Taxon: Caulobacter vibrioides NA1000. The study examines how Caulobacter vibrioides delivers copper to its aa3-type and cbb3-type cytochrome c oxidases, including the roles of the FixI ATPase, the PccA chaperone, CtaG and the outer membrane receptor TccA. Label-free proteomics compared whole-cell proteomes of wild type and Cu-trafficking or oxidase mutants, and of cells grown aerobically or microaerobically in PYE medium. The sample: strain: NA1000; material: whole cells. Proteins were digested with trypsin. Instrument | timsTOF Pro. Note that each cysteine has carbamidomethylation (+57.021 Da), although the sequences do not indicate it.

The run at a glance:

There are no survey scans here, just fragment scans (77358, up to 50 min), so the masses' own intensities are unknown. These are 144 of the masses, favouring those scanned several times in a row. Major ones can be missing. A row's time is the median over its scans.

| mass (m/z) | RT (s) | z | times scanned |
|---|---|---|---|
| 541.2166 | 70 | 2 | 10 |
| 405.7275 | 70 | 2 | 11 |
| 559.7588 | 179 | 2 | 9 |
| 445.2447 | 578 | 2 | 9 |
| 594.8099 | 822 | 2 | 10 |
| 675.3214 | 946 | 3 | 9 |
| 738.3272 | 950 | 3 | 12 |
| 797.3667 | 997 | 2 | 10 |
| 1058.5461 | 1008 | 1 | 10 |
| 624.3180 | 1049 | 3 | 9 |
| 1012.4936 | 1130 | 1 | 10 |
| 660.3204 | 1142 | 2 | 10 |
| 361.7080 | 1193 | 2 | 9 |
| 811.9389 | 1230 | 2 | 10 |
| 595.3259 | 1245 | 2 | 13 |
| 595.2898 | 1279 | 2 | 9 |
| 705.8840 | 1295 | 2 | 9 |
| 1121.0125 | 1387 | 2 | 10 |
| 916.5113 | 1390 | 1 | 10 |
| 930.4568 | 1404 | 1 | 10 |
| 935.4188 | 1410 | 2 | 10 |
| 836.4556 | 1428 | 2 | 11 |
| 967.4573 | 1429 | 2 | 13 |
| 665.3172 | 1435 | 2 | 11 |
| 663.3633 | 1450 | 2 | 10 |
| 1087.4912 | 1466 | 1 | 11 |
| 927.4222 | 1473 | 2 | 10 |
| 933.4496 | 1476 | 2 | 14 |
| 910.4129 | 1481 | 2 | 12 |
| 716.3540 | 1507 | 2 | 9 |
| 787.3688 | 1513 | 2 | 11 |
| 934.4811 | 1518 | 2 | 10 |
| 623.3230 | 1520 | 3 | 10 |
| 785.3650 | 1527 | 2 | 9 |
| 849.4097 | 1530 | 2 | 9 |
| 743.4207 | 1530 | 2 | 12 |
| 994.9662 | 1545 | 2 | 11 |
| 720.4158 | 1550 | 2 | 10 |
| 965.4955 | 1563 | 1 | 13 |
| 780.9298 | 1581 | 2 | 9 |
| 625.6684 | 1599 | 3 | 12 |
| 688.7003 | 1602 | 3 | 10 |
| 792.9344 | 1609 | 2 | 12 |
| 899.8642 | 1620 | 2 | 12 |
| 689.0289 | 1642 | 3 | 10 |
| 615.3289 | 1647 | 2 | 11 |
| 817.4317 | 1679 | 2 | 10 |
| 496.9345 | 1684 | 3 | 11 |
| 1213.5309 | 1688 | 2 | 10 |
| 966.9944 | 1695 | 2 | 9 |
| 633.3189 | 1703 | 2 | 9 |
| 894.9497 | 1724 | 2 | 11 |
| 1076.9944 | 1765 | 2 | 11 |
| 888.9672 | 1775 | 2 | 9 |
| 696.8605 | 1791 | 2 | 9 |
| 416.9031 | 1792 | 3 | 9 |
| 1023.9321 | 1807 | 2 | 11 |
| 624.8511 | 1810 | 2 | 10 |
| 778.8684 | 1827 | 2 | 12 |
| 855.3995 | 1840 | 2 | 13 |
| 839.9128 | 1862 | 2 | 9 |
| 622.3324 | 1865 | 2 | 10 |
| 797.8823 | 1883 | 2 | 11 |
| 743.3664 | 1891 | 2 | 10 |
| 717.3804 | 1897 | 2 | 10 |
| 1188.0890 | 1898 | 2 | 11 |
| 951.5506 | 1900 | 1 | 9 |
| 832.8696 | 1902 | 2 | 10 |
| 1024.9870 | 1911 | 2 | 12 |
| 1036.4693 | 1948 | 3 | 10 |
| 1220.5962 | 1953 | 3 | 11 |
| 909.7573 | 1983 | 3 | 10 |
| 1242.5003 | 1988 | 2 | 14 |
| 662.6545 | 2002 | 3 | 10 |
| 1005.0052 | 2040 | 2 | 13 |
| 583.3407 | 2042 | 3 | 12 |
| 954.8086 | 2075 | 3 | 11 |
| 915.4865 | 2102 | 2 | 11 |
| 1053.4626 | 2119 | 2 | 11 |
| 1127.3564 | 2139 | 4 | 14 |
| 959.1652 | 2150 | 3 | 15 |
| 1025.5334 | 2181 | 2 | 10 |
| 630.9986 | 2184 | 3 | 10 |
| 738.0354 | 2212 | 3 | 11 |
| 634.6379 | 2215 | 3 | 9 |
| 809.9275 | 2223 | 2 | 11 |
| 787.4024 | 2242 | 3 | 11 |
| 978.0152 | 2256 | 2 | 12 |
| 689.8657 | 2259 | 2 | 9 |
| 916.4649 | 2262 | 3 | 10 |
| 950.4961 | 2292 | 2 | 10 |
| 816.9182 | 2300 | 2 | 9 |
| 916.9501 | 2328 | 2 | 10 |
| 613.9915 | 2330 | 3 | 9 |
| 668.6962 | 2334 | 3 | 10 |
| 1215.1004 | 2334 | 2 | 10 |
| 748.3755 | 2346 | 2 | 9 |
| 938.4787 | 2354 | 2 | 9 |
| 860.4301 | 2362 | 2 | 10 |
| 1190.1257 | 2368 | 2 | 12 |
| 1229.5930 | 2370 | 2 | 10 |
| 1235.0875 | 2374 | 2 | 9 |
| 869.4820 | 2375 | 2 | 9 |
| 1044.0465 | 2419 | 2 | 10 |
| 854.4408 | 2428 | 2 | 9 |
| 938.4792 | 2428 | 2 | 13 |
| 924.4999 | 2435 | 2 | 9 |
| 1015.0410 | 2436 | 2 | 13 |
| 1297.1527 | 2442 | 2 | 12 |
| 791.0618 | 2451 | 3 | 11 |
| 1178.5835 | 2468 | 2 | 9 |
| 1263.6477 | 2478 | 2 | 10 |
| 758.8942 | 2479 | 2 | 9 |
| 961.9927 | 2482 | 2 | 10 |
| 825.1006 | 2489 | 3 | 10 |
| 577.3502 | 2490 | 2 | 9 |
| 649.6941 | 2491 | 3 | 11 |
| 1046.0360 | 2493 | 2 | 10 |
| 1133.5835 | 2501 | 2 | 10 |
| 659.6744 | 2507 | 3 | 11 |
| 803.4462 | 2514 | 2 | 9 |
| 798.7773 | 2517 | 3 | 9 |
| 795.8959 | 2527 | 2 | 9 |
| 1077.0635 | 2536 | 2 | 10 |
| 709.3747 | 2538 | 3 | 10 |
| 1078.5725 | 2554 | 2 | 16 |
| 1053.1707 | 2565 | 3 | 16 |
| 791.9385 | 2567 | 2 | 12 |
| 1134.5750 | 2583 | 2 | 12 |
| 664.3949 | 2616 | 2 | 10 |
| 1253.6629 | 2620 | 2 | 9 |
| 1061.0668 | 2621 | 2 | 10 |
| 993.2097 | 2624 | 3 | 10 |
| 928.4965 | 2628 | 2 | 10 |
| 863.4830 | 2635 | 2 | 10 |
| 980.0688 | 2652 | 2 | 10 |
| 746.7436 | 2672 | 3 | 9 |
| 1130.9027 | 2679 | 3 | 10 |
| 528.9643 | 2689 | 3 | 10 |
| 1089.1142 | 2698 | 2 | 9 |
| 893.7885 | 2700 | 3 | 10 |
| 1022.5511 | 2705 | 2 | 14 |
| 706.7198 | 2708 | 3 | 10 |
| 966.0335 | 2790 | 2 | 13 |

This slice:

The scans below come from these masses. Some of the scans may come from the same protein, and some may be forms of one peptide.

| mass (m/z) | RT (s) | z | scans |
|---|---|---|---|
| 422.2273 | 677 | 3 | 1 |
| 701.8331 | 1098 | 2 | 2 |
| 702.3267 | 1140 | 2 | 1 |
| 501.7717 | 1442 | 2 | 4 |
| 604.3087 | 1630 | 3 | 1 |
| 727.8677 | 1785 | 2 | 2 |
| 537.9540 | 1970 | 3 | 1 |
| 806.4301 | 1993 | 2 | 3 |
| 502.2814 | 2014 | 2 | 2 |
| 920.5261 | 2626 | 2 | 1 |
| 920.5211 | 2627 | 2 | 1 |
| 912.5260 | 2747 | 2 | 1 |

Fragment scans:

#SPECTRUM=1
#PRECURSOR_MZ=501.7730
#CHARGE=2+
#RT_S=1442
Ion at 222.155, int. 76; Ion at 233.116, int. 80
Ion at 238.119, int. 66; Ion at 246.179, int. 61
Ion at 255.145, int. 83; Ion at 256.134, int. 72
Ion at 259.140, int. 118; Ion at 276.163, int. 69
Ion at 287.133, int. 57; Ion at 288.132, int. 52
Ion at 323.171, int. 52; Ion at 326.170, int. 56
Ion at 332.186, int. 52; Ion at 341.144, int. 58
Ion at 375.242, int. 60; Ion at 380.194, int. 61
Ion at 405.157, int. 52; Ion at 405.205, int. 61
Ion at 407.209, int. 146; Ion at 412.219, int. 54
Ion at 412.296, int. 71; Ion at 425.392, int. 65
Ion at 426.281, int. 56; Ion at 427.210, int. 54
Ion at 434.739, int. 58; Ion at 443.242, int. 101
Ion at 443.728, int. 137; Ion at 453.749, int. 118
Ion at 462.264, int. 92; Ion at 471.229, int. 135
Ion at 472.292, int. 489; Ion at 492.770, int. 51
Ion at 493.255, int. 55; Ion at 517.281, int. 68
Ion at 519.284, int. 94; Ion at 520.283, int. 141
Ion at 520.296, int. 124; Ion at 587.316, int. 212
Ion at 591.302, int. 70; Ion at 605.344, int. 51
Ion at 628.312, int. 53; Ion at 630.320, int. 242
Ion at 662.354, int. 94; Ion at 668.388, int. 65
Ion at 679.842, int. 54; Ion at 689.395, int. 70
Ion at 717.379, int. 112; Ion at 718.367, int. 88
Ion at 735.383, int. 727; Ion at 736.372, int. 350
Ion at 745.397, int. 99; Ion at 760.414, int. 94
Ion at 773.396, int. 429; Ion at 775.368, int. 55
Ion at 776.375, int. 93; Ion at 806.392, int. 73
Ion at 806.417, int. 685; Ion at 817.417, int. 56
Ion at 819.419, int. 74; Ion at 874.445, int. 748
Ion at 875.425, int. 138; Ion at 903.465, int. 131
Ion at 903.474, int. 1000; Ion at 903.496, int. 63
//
Peak assignments: y2 = 276.163; y3 = 407.209; y4 = 520.296; y6 = 735.383; y7 = 806.417; y8 = 903.474; y2-17 = 259.140; y6-18 = 717.379; y6-17 = 718.367; y8-18^2 = 443.242; y8-17^2 = 443.728; precursor-18^2 = 492.770; precursor-17^2 = 493.255; int. ASQ = 287.133; int. PASQLM = 628.312
Interpretation: VPASQLMTR
Certainty: 99%
Protein: Inosine-5'-monophosphate dehydrogenase (guaB, A0A0H3C768)
Likely interfering peptide: KTWDSLPR (2+), giving y4 = 472.292; y5 = 587.316; y6 = 773.396; y7 = 874.445

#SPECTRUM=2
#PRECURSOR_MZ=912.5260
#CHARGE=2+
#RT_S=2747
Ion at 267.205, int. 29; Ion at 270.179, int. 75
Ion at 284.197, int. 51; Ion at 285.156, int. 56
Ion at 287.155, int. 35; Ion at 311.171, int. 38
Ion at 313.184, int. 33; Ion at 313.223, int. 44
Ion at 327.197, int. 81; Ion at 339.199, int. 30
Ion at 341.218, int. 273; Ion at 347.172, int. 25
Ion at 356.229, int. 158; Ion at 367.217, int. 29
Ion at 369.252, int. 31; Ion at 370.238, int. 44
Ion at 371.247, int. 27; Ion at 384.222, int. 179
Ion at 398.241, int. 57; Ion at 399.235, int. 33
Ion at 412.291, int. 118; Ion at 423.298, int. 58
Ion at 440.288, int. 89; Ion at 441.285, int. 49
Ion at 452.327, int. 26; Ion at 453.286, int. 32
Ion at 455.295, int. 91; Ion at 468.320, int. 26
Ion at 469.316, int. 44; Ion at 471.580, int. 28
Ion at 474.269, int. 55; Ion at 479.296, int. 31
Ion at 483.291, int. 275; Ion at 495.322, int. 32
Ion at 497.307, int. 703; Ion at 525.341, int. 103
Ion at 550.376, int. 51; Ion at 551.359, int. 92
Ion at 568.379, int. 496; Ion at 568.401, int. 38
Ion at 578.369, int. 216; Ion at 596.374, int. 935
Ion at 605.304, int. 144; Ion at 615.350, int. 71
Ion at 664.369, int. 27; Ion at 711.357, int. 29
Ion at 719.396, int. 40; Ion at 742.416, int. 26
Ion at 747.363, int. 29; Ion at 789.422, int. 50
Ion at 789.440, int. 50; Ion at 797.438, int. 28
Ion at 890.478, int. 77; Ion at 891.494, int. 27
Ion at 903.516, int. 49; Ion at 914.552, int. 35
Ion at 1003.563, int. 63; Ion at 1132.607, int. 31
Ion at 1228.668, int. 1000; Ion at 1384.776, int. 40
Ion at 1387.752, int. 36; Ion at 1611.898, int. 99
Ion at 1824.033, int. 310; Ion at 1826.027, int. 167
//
Peak assignments: y4 = 474.269; y5 = 605.304; y7 = 789.422; y8 = 890.478; y9 = 1003.563; y11 = 1228.668; y12^2 = 664.369; y13 = 1384.776; y14^2 = 742.416; y16 = 1611.898; b3 = 284.197; b4 = 341.218; b5 = 440.288; b6 = 497.307; b7 = 596.374; y16-18^2 = 797.438; b6-18 = 479.296; b7-18 = 578.369; a4 = 313.223; a5 = 412.291; a6 = 469.316; a7 = 568.379; precursor-18^2 = 903.516; precursor = 1824.033; int. AGVG = 285.156; int. GVGV = 313.184
Interpretation: IVAGVGVPQLTAIMEAVR
Certainty: 99%
Protein: Inosine-5'-monophosphate dehydrogenase (guaB, A0A0H3C768)

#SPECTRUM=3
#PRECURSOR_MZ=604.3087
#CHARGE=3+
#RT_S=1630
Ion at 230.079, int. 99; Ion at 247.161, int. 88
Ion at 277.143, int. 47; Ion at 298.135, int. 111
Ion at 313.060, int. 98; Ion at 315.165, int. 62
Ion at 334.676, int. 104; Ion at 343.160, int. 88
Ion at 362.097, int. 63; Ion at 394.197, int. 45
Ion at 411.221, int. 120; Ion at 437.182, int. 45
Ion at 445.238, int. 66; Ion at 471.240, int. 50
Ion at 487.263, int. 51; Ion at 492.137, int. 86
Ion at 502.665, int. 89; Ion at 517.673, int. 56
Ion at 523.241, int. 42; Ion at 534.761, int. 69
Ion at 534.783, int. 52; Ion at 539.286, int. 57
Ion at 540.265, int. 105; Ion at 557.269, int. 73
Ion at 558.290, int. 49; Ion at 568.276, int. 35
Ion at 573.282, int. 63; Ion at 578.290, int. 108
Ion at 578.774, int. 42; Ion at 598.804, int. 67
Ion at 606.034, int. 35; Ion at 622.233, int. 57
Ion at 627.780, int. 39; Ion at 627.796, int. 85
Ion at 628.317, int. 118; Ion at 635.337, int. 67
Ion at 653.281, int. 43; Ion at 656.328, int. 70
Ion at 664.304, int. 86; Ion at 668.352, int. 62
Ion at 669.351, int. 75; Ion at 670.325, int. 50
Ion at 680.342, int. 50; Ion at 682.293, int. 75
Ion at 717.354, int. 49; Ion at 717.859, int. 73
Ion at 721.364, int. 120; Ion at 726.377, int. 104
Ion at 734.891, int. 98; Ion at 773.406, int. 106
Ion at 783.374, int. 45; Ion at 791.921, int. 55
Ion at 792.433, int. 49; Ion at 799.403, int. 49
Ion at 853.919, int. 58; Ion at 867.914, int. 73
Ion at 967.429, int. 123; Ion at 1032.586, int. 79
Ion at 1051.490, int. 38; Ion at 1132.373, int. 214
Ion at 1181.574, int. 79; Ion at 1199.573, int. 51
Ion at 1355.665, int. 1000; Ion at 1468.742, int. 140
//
Peak assignments: y5 = 668.352; y6 = 783.374; y9^2 = 534.761; y10^2 = 578.290; y12 = 1355.665; y13 = 1468.742; y13^2 = 734.891; b2 = 230.079; b3 = 343.160; y9-17 = 1051.490; b5-18 = 539.286; b5-17 = 540.265; b7-17 = 726.377; a3 = 315.165
Interpretation: DNLITVSEGVDHREAR
Certainty: 90%
Protein: Inosine-5'-monophosphate dehydrogenase (guaB, A0A0H3C768)

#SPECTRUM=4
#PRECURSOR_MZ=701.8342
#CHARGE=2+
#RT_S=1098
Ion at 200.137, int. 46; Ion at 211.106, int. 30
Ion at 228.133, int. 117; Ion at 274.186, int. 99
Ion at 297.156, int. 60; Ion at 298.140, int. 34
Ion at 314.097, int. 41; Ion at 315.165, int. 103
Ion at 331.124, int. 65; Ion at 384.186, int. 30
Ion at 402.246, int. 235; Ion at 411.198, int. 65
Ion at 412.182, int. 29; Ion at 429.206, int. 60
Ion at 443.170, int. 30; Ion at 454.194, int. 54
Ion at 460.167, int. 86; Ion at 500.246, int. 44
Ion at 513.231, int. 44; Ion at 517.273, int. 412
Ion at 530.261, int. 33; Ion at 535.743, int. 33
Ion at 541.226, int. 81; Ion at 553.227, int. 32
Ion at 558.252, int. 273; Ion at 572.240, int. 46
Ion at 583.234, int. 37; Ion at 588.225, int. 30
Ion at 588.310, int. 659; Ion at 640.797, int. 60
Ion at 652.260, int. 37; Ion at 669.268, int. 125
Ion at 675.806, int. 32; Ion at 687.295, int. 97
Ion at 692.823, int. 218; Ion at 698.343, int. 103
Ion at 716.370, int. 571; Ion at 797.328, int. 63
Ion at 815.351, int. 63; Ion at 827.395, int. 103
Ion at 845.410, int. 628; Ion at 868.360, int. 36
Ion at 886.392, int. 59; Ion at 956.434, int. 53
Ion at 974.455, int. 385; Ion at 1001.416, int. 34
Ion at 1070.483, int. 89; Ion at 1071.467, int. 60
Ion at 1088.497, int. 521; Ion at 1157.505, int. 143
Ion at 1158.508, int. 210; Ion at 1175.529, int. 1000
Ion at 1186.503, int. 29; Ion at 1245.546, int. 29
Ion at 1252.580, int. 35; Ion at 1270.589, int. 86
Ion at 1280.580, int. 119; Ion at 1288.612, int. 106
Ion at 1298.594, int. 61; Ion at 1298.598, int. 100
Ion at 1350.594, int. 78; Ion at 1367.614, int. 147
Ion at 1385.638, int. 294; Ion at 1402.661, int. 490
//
Peak assignments: y2 = 274.186; y3 = 402.246; y4 = 517.273; y5 = 588.310; y6 = 716.370; y7 = 845.410; y8 = 974.455; y9 = 1088.497; y10 = 1175.529; y11 = 1288.612; b2 = 228.133; b3 = 315.165; b4 = 429.206; b5 = 558.252; b6 = 687.295; b7 = 815.351; b8 = 886.392; b9 = 1001.416; y4-17 = 500.246; y7-18 = 827.395; y8-18 = 956.434; y9-18 = 1070.483; y9-17 = 1071.467; y9-18^2 = 535.743; y10-17 = 1158.508; b2-17 = 211.106; b3-18 = 297.156; b3-17 = 298.140; b4-18 = 411.198; b4-17 = 412.182; b5-17 = 541.226; a2 = 200.137; a5 = 530.261; precursor-18^2 = 692.823; precursor = 1402.661; int. SNE = 331.124; int. SNEE = 460.167
Interpretation: NLSNEEQADQVR
Certainty: 99%
Protein: Inosine-5'-monophosphate dehydrogenase (guaB, A0A0H3C768)

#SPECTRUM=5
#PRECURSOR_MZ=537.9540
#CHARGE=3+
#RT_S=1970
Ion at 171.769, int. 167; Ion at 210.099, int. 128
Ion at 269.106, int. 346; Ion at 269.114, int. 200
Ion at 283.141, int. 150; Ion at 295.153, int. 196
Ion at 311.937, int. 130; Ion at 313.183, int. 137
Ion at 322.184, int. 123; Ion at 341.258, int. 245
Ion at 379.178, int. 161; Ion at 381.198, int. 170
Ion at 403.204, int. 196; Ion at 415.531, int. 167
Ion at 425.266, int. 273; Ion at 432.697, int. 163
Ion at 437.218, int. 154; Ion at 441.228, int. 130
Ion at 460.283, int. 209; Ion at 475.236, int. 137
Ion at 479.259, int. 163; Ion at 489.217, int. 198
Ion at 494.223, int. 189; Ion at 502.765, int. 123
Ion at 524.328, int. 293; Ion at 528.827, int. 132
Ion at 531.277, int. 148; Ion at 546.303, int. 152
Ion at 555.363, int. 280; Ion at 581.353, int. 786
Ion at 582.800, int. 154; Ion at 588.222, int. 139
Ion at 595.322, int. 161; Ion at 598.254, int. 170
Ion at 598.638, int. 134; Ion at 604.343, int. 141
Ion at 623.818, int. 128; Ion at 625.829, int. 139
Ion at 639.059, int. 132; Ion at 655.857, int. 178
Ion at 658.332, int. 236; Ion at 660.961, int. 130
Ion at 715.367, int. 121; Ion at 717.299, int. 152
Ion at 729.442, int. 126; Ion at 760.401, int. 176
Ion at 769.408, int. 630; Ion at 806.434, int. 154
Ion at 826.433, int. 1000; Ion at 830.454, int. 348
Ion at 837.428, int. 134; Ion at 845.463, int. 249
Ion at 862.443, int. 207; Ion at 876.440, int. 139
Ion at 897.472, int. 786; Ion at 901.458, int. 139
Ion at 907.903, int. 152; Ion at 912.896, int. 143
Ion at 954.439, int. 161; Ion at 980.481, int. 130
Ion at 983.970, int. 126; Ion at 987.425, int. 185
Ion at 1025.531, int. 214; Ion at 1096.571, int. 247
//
Peak assignments: y3 = 425.266; y4 = 524.328; y5 = 581.353; y7 = 769.408; y8 = 826.433; y9 = 897.472; y10 = 1025.531; y11 = 1096.571; b7 = 715.367; y2-17 = 295.153; int. AIAM[+15.9949] = 403.204
Interpretation: LAIAM[+15.9949]AQAGGMGVLHR
Certainty: 99%
Protein: Inosine-5'-monophosphate dehydrogenase (guaB, A0A0H3C768)

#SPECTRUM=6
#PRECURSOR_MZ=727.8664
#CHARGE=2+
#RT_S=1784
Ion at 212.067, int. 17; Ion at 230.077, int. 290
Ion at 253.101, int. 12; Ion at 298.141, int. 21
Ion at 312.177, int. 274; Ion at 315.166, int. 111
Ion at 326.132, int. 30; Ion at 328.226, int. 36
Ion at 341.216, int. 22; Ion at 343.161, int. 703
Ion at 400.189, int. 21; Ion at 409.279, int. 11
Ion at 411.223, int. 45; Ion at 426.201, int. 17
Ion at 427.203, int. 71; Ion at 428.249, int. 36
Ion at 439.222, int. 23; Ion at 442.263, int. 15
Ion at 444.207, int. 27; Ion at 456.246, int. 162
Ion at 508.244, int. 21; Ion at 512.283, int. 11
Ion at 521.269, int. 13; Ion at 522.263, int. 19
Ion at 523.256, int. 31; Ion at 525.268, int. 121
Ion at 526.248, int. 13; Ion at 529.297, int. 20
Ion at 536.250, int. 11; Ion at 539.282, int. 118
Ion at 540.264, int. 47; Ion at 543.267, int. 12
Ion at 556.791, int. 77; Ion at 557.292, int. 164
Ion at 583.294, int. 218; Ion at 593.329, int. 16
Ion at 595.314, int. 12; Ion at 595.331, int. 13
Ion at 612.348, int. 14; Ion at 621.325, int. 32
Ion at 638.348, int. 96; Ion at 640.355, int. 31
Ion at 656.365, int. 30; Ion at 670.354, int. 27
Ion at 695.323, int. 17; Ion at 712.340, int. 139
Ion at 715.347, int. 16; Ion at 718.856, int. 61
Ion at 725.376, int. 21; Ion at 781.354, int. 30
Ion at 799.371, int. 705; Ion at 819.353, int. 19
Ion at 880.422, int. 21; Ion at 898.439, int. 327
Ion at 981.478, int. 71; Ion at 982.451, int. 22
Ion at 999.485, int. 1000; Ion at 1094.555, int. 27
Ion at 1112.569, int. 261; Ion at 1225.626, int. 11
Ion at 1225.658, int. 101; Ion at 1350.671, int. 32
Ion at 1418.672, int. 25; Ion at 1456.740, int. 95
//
Against scan 3, this peptide measures about 356.19 Da lighter. The peaks in common include scan 3's b2 and b3. Moved by the same mass, divided by the ion's charge: that scan's y10^2 to 400.189 (y7^2 here), y12 to 999.485 (y9 here), y13 to 1112.569 (y10 here), y13^2 to 556.791 (y10^2 here).
Peak assignments: y2 = 312.177; y3 = 427.203; y5 = 583.294; y6 = 712.340; y7 = 799.371; y7^2 = 400.189; y8 = 898.439; y9 = 999.485; y10 = 1112.569; y10^2 = 556.791; y11 = 1225.658; y12^2 = 670.354; b2 = 230.077; b3 = 343.161; b4 = 456.246; b5 = 557.292; b6 = 656.365; y7-18 = 781.354; y8-18 = 880.422; y9-18 = 981.478; y9-17 = 982.451; y10-18 = 1094.555; b2-18 = 212.067; b3-17 = 326.132; b4-17 = 439.222; b5-18 = 539.282; b5-17 = 540.264; b6-18 = 638.348; b7-18 = 725.376; a3 = 315.166; a4 = 428.249; a5 = 529.297; precursor-18^2 = 718.856; int. LIT = 328.226; int. NLI = 341.216; int. NLIT = 442.263
Interpretation: DNLITVSEGVDHR
Certainty: 99%
Protein: Inosine-5'-monophosphate dehydrogenase (guaB, A0A0H3C768)

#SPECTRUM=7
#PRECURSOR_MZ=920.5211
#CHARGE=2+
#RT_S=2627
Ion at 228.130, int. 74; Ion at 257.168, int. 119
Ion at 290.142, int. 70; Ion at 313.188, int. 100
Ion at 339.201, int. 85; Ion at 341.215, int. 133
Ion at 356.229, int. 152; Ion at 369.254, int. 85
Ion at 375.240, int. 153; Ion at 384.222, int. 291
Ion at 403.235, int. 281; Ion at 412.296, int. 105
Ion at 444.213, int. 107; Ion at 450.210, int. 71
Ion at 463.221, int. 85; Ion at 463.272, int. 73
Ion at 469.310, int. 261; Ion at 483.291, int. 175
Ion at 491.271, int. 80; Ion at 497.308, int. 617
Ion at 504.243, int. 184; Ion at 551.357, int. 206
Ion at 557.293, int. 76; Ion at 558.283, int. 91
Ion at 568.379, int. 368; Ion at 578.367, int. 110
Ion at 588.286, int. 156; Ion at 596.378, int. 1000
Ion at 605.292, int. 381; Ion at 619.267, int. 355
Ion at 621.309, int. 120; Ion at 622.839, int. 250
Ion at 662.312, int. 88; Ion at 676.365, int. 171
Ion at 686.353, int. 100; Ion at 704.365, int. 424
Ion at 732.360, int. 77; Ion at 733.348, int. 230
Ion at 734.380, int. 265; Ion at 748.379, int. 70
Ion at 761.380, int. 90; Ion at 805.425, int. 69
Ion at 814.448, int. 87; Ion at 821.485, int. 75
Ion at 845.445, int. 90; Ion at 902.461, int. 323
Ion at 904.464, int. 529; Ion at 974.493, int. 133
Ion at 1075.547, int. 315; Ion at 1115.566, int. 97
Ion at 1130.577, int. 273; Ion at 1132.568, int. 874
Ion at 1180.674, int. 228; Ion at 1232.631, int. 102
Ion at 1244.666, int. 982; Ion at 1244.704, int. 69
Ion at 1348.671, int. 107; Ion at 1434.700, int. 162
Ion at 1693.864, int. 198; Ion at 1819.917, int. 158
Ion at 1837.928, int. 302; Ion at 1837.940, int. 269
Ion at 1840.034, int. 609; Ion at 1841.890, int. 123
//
Relative to scan 2, the neutral mass is about 15.99 Da heavier. Shared peaks include scan 2's b4, b6 and b7. Shifted by that mass: that scan's y5 to 621.309, y7 to 805.425, y11 to 1244.666.
Peak assignments: y5 = 621.309; y6 = 734.380; y7 = 805.425; y11 = 1244.666; y11^2 = 622.839; y16^2 = 814.448; b4 = 341.215; b6 = 497.308; b7 = 596.378; b9 = 821.485; y10-17 = 1130.577; y11-64 = 1180.674; b7-18 = 578.367; a7 = 568.379; precursor = 1840.034; int. GVGV = 313.188; int. PQL = 339.201
Interpretation: IVAGVGVPQLTAIM[+15.9949]EAVR
Certainty: 90%
Protein: Inosine-5'-monophosphate dehydrogenase (guaB, A0A0H3C768)

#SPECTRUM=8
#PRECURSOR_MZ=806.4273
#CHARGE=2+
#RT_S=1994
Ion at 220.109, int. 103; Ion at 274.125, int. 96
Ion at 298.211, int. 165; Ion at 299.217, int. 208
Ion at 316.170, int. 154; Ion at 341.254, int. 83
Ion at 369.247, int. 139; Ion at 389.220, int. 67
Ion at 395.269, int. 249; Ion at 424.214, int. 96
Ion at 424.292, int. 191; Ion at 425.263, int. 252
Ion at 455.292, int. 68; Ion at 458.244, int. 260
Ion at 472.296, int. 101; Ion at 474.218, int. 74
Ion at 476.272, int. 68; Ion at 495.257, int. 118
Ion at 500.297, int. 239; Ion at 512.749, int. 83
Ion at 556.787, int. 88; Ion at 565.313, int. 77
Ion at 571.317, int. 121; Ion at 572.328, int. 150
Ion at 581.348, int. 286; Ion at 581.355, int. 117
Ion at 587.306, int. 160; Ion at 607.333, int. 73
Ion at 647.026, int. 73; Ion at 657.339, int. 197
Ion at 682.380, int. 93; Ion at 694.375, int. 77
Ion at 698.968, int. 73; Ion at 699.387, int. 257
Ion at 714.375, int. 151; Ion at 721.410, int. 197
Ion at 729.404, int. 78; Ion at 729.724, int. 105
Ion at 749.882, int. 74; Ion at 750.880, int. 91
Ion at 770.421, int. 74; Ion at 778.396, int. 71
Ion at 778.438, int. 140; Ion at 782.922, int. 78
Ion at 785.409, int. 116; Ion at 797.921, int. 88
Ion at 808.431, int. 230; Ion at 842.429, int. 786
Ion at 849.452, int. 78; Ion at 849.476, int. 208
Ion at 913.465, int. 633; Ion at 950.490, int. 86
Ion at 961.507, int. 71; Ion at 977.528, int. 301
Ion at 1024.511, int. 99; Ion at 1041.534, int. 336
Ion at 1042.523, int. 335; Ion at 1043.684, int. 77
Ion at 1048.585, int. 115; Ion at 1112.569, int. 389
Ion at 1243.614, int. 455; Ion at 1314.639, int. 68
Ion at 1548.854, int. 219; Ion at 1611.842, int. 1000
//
Peak assignments: y3 = 425.263; y5 = 581.355; y7 = 785.409; y8 = 842.429; y9 = 913.465; y10 = 1041.534; y11 = 1112.569; y11^2 = 556.787; y12 = 1243.614; y13 = 1314.639; y14^2 = 714.375; y15^2 = 749.882; b3 = 298.211; b4 = 369.247; b5 = 500.297; b6 = 571.317; b7 = 699.387; b8 = 770.421; y7-64 = 721.410; y8-64 = 778.438; y9-64 = 849.476; y10-64 = 977.528; y10-17 = 1024.511; y10-17^2 = 512.749; a4 = 341.254; a5 = 472.296; precursor-17^2 = 797.921; precursor = 1611.842; int. AMA = 274.125; int. IAM = 316.170
Interpretation: LAIAMAQAGGM[+15.9949]GVLHR
Certainty: 99%
Protein: Inosine-5'-monophosphate dehydrogenase (guaB, A0A0H3C768)

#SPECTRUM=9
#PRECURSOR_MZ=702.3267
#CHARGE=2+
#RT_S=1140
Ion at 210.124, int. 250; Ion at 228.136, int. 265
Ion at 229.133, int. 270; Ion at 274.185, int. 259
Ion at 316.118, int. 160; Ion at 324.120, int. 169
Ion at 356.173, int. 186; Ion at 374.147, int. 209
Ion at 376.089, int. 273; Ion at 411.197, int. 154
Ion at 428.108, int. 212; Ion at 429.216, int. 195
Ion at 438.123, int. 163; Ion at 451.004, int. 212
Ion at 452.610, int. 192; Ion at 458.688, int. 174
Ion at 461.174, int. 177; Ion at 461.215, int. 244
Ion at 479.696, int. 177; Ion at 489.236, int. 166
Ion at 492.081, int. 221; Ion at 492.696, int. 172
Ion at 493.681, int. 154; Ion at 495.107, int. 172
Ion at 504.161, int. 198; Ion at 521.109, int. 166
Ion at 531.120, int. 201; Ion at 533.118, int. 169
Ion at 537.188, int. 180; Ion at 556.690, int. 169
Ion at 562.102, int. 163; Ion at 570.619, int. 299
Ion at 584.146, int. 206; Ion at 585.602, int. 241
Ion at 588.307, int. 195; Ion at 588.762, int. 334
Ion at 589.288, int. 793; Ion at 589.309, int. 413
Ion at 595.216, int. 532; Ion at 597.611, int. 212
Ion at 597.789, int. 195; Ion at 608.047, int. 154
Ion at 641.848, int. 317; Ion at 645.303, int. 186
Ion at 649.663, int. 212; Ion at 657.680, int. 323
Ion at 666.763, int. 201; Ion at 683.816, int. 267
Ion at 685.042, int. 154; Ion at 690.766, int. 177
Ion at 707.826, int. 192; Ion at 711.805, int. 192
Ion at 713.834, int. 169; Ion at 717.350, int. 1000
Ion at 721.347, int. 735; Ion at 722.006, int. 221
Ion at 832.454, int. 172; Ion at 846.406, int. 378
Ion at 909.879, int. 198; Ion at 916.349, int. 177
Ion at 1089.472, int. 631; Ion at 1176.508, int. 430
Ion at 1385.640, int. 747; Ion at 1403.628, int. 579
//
Against scan 4, this peptide measures about 0.98 Da heavier. Shared peaks include that scan's b2, b4 and y2. Moved by the same mass: scan 4's y5 to 589.288, y6 to 717.350, y7 to 846.406, y9 to 1089.472, y10 to 1176.508.
Peak assignments: y2 = 274.185; y5 = 589.288; y6 = 717.350; y7 = 846.406; y9 = 1089.472; y10 = 1176.508; y10^2 = 588.762; y11^2 = 645.303; b2 = 228.136; b4 = 429.216; b2-18 = 210.124; b4-18 = 411.197
Interpretation: NLSNEEQADQ[+0.9840]VR
Certainty: 60%
Could also be: NLSNEEQ[+0.9840]ADQVR (40%)
Same sequence; the site is what is uncertain.
Protein: Inosine-5'-monophosphate dehydrogenase (guaB, A0A0H3C768)

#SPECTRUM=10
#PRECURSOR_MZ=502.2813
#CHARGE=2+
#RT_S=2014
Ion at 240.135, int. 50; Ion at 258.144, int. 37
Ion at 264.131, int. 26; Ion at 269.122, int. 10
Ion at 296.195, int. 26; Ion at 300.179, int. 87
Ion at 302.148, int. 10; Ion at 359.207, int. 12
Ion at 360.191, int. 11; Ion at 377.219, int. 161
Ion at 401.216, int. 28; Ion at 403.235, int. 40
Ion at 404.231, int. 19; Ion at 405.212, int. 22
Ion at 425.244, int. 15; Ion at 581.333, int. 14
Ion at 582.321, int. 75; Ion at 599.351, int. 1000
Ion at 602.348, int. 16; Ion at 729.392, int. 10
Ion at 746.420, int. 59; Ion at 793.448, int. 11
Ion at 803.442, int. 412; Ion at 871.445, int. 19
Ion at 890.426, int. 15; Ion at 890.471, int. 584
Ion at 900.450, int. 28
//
Peak assignments: y5 = 599.351; y5^2 = 300.179; y6 = 746.420; y7 = 803.442; y8 = 890.471; b3 = 258.144; b4 = 405.212; y5-17 = 582.321; y6-17 = 729.392; b3-18 = 240.135; a4 = 377.219; int. PVV = 296.195; int. GFP = 302.148; int. GFPV = 401.216
Interpretation: ISGFPVVER
Certainty: 99%
Protein: Inosine-5'-monophosphate dehydrogenase (guaB, A0A0H3C768)

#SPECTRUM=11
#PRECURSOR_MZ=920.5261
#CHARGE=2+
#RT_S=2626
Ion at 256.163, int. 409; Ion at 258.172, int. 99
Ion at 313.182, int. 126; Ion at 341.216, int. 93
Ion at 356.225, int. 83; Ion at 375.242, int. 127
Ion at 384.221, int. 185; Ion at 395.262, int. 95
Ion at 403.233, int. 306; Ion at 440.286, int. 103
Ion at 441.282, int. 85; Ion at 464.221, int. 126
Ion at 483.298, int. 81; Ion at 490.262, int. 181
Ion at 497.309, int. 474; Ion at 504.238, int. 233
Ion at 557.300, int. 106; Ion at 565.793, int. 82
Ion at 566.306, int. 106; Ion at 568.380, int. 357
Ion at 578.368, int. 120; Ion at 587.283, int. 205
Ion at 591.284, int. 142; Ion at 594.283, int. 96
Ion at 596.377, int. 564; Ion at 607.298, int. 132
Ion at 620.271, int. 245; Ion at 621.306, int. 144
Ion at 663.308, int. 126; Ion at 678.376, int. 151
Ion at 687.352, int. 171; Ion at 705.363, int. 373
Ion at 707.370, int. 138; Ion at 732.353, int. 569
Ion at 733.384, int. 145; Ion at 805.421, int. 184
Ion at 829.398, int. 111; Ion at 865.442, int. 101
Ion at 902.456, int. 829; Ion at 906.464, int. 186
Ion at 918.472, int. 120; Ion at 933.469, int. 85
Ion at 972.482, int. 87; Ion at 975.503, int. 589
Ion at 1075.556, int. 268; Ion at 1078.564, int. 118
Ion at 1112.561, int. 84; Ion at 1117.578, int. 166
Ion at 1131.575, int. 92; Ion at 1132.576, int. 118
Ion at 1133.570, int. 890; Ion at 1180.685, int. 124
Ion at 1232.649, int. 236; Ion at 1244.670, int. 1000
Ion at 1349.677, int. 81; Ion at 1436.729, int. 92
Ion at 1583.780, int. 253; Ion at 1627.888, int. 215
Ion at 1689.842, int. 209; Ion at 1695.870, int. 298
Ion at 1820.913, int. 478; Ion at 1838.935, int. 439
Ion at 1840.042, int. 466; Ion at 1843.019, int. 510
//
The same precursor as scan 7 and at about the same time. The peaks in common include that scan's b4, b6, b7, y5, y7 and y11.
Peak assignments: y5 = 621.306; y7 = 805.421; y8 = 906.464; y11 = 1244.670; y16 = 1627.888; b4 = 341.216; b5 = 440.286; b6 = 497.309; b7 = 596.377; y5-64 = 557.300; y10-17^2 = 565.793; b7-18 = 578.368; a7 = 568.380; precursor = 1840.042; int. VGV = 256.163
Interpretation: IVAGVGVPQLTAIM[+15.9949]EAVR
Certainty: 90%
Protein: Inosine-5'-monophosphate dehydrogenase (guaB, A0A0H3C768)

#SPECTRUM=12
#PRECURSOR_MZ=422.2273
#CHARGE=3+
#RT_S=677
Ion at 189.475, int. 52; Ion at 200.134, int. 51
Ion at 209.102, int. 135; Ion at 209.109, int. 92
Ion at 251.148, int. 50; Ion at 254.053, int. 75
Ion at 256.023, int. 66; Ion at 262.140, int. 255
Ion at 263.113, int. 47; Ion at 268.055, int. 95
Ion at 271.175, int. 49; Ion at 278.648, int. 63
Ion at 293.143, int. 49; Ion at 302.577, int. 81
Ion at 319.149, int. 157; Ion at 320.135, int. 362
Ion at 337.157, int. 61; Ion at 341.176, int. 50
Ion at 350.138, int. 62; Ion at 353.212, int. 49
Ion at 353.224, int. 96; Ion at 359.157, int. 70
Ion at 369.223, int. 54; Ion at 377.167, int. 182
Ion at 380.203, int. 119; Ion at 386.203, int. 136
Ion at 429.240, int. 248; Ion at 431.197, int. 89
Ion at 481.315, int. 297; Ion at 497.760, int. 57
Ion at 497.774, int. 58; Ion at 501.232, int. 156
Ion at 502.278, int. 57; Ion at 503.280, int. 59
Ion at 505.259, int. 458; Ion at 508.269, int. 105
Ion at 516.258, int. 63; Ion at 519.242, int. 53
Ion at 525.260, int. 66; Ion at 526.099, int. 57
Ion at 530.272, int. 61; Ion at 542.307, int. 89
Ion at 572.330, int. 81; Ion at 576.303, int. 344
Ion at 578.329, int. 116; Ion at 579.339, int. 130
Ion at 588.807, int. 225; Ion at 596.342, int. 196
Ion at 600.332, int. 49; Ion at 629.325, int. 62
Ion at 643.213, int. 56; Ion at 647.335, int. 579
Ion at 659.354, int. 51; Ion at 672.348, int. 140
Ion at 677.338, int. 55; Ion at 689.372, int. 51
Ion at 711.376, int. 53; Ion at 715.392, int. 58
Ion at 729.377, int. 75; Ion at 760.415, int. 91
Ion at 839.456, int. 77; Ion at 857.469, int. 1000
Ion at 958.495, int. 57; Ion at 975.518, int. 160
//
Peak assignments: y2 = 262.140; y3 = 377.167; y5 = 576.303; y6 = 647.335; y8 = 857.469; y8^2 = 429.240; y9^2 = 497.774; b5 = 505.259; b7 = 689.372; b8 = 760.415; b10^2 = 502.278; y3-18 = 359.157; y6-18 = 629.325; y8-18 = 839.456; y11-17^2 = 588.807; b6-18 = 600.332; b7-17 = 672.348; int. AH = 209.102; int. AAK = 271.175; int. AAKD = 386.203; int. PLAAK = 481.315; int. PLAAKD = 596.342
Interpretation: AQAHPLAAKDDK
Certainty: 99%
Protein: Inosine-5'-monophosphate dehydrogenase (guaB, A0A0H3C768)

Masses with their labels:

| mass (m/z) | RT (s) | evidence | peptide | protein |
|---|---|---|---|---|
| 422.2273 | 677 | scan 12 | AQAHPLAAKDDK | guaB |
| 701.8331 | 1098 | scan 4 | NLSNEEQADQVR | guaB |
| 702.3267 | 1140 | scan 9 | NLSNEEQADQ[+0.9840]VR (site uncertain) | guaB |
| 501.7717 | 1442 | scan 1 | VPASQLMTR | guaB |
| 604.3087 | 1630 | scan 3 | DNLITVSEGVDHREAR | guaB |
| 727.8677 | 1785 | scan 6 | DNLITVSEGVDHR | guaB |
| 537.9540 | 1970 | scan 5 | LAIAM[+15.9949]AQAGGMGVLHR | guaB |
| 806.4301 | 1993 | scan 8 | LAIAMAQAGGM[+15.9949]GVLHR | guaB |
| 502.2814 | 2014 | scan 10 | ISGFPVVER | guaB |
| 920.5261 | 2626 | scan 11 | IVAGVGVPQLTAIM[+15.9949]EAVR | guaB |
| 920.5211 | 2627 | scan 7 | IVAGVGVPQLTAIM[+15.9949]EAVR | guaB |
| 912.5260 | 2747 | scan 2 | IVAGVGVPQLTAIMEAVR | guaB |

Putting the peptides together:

- Scans 1, 2, 3, 4, 5, 6, 7, 8, 9, 10, 11 and 12: 8 peptides of Inosine-5'-monophosphate dehydrogenase (guaB, A0A0H3C768). These scans cover residues 55-82, 116-124, 146-170, 202-213 and 307-324 of its 487 residues.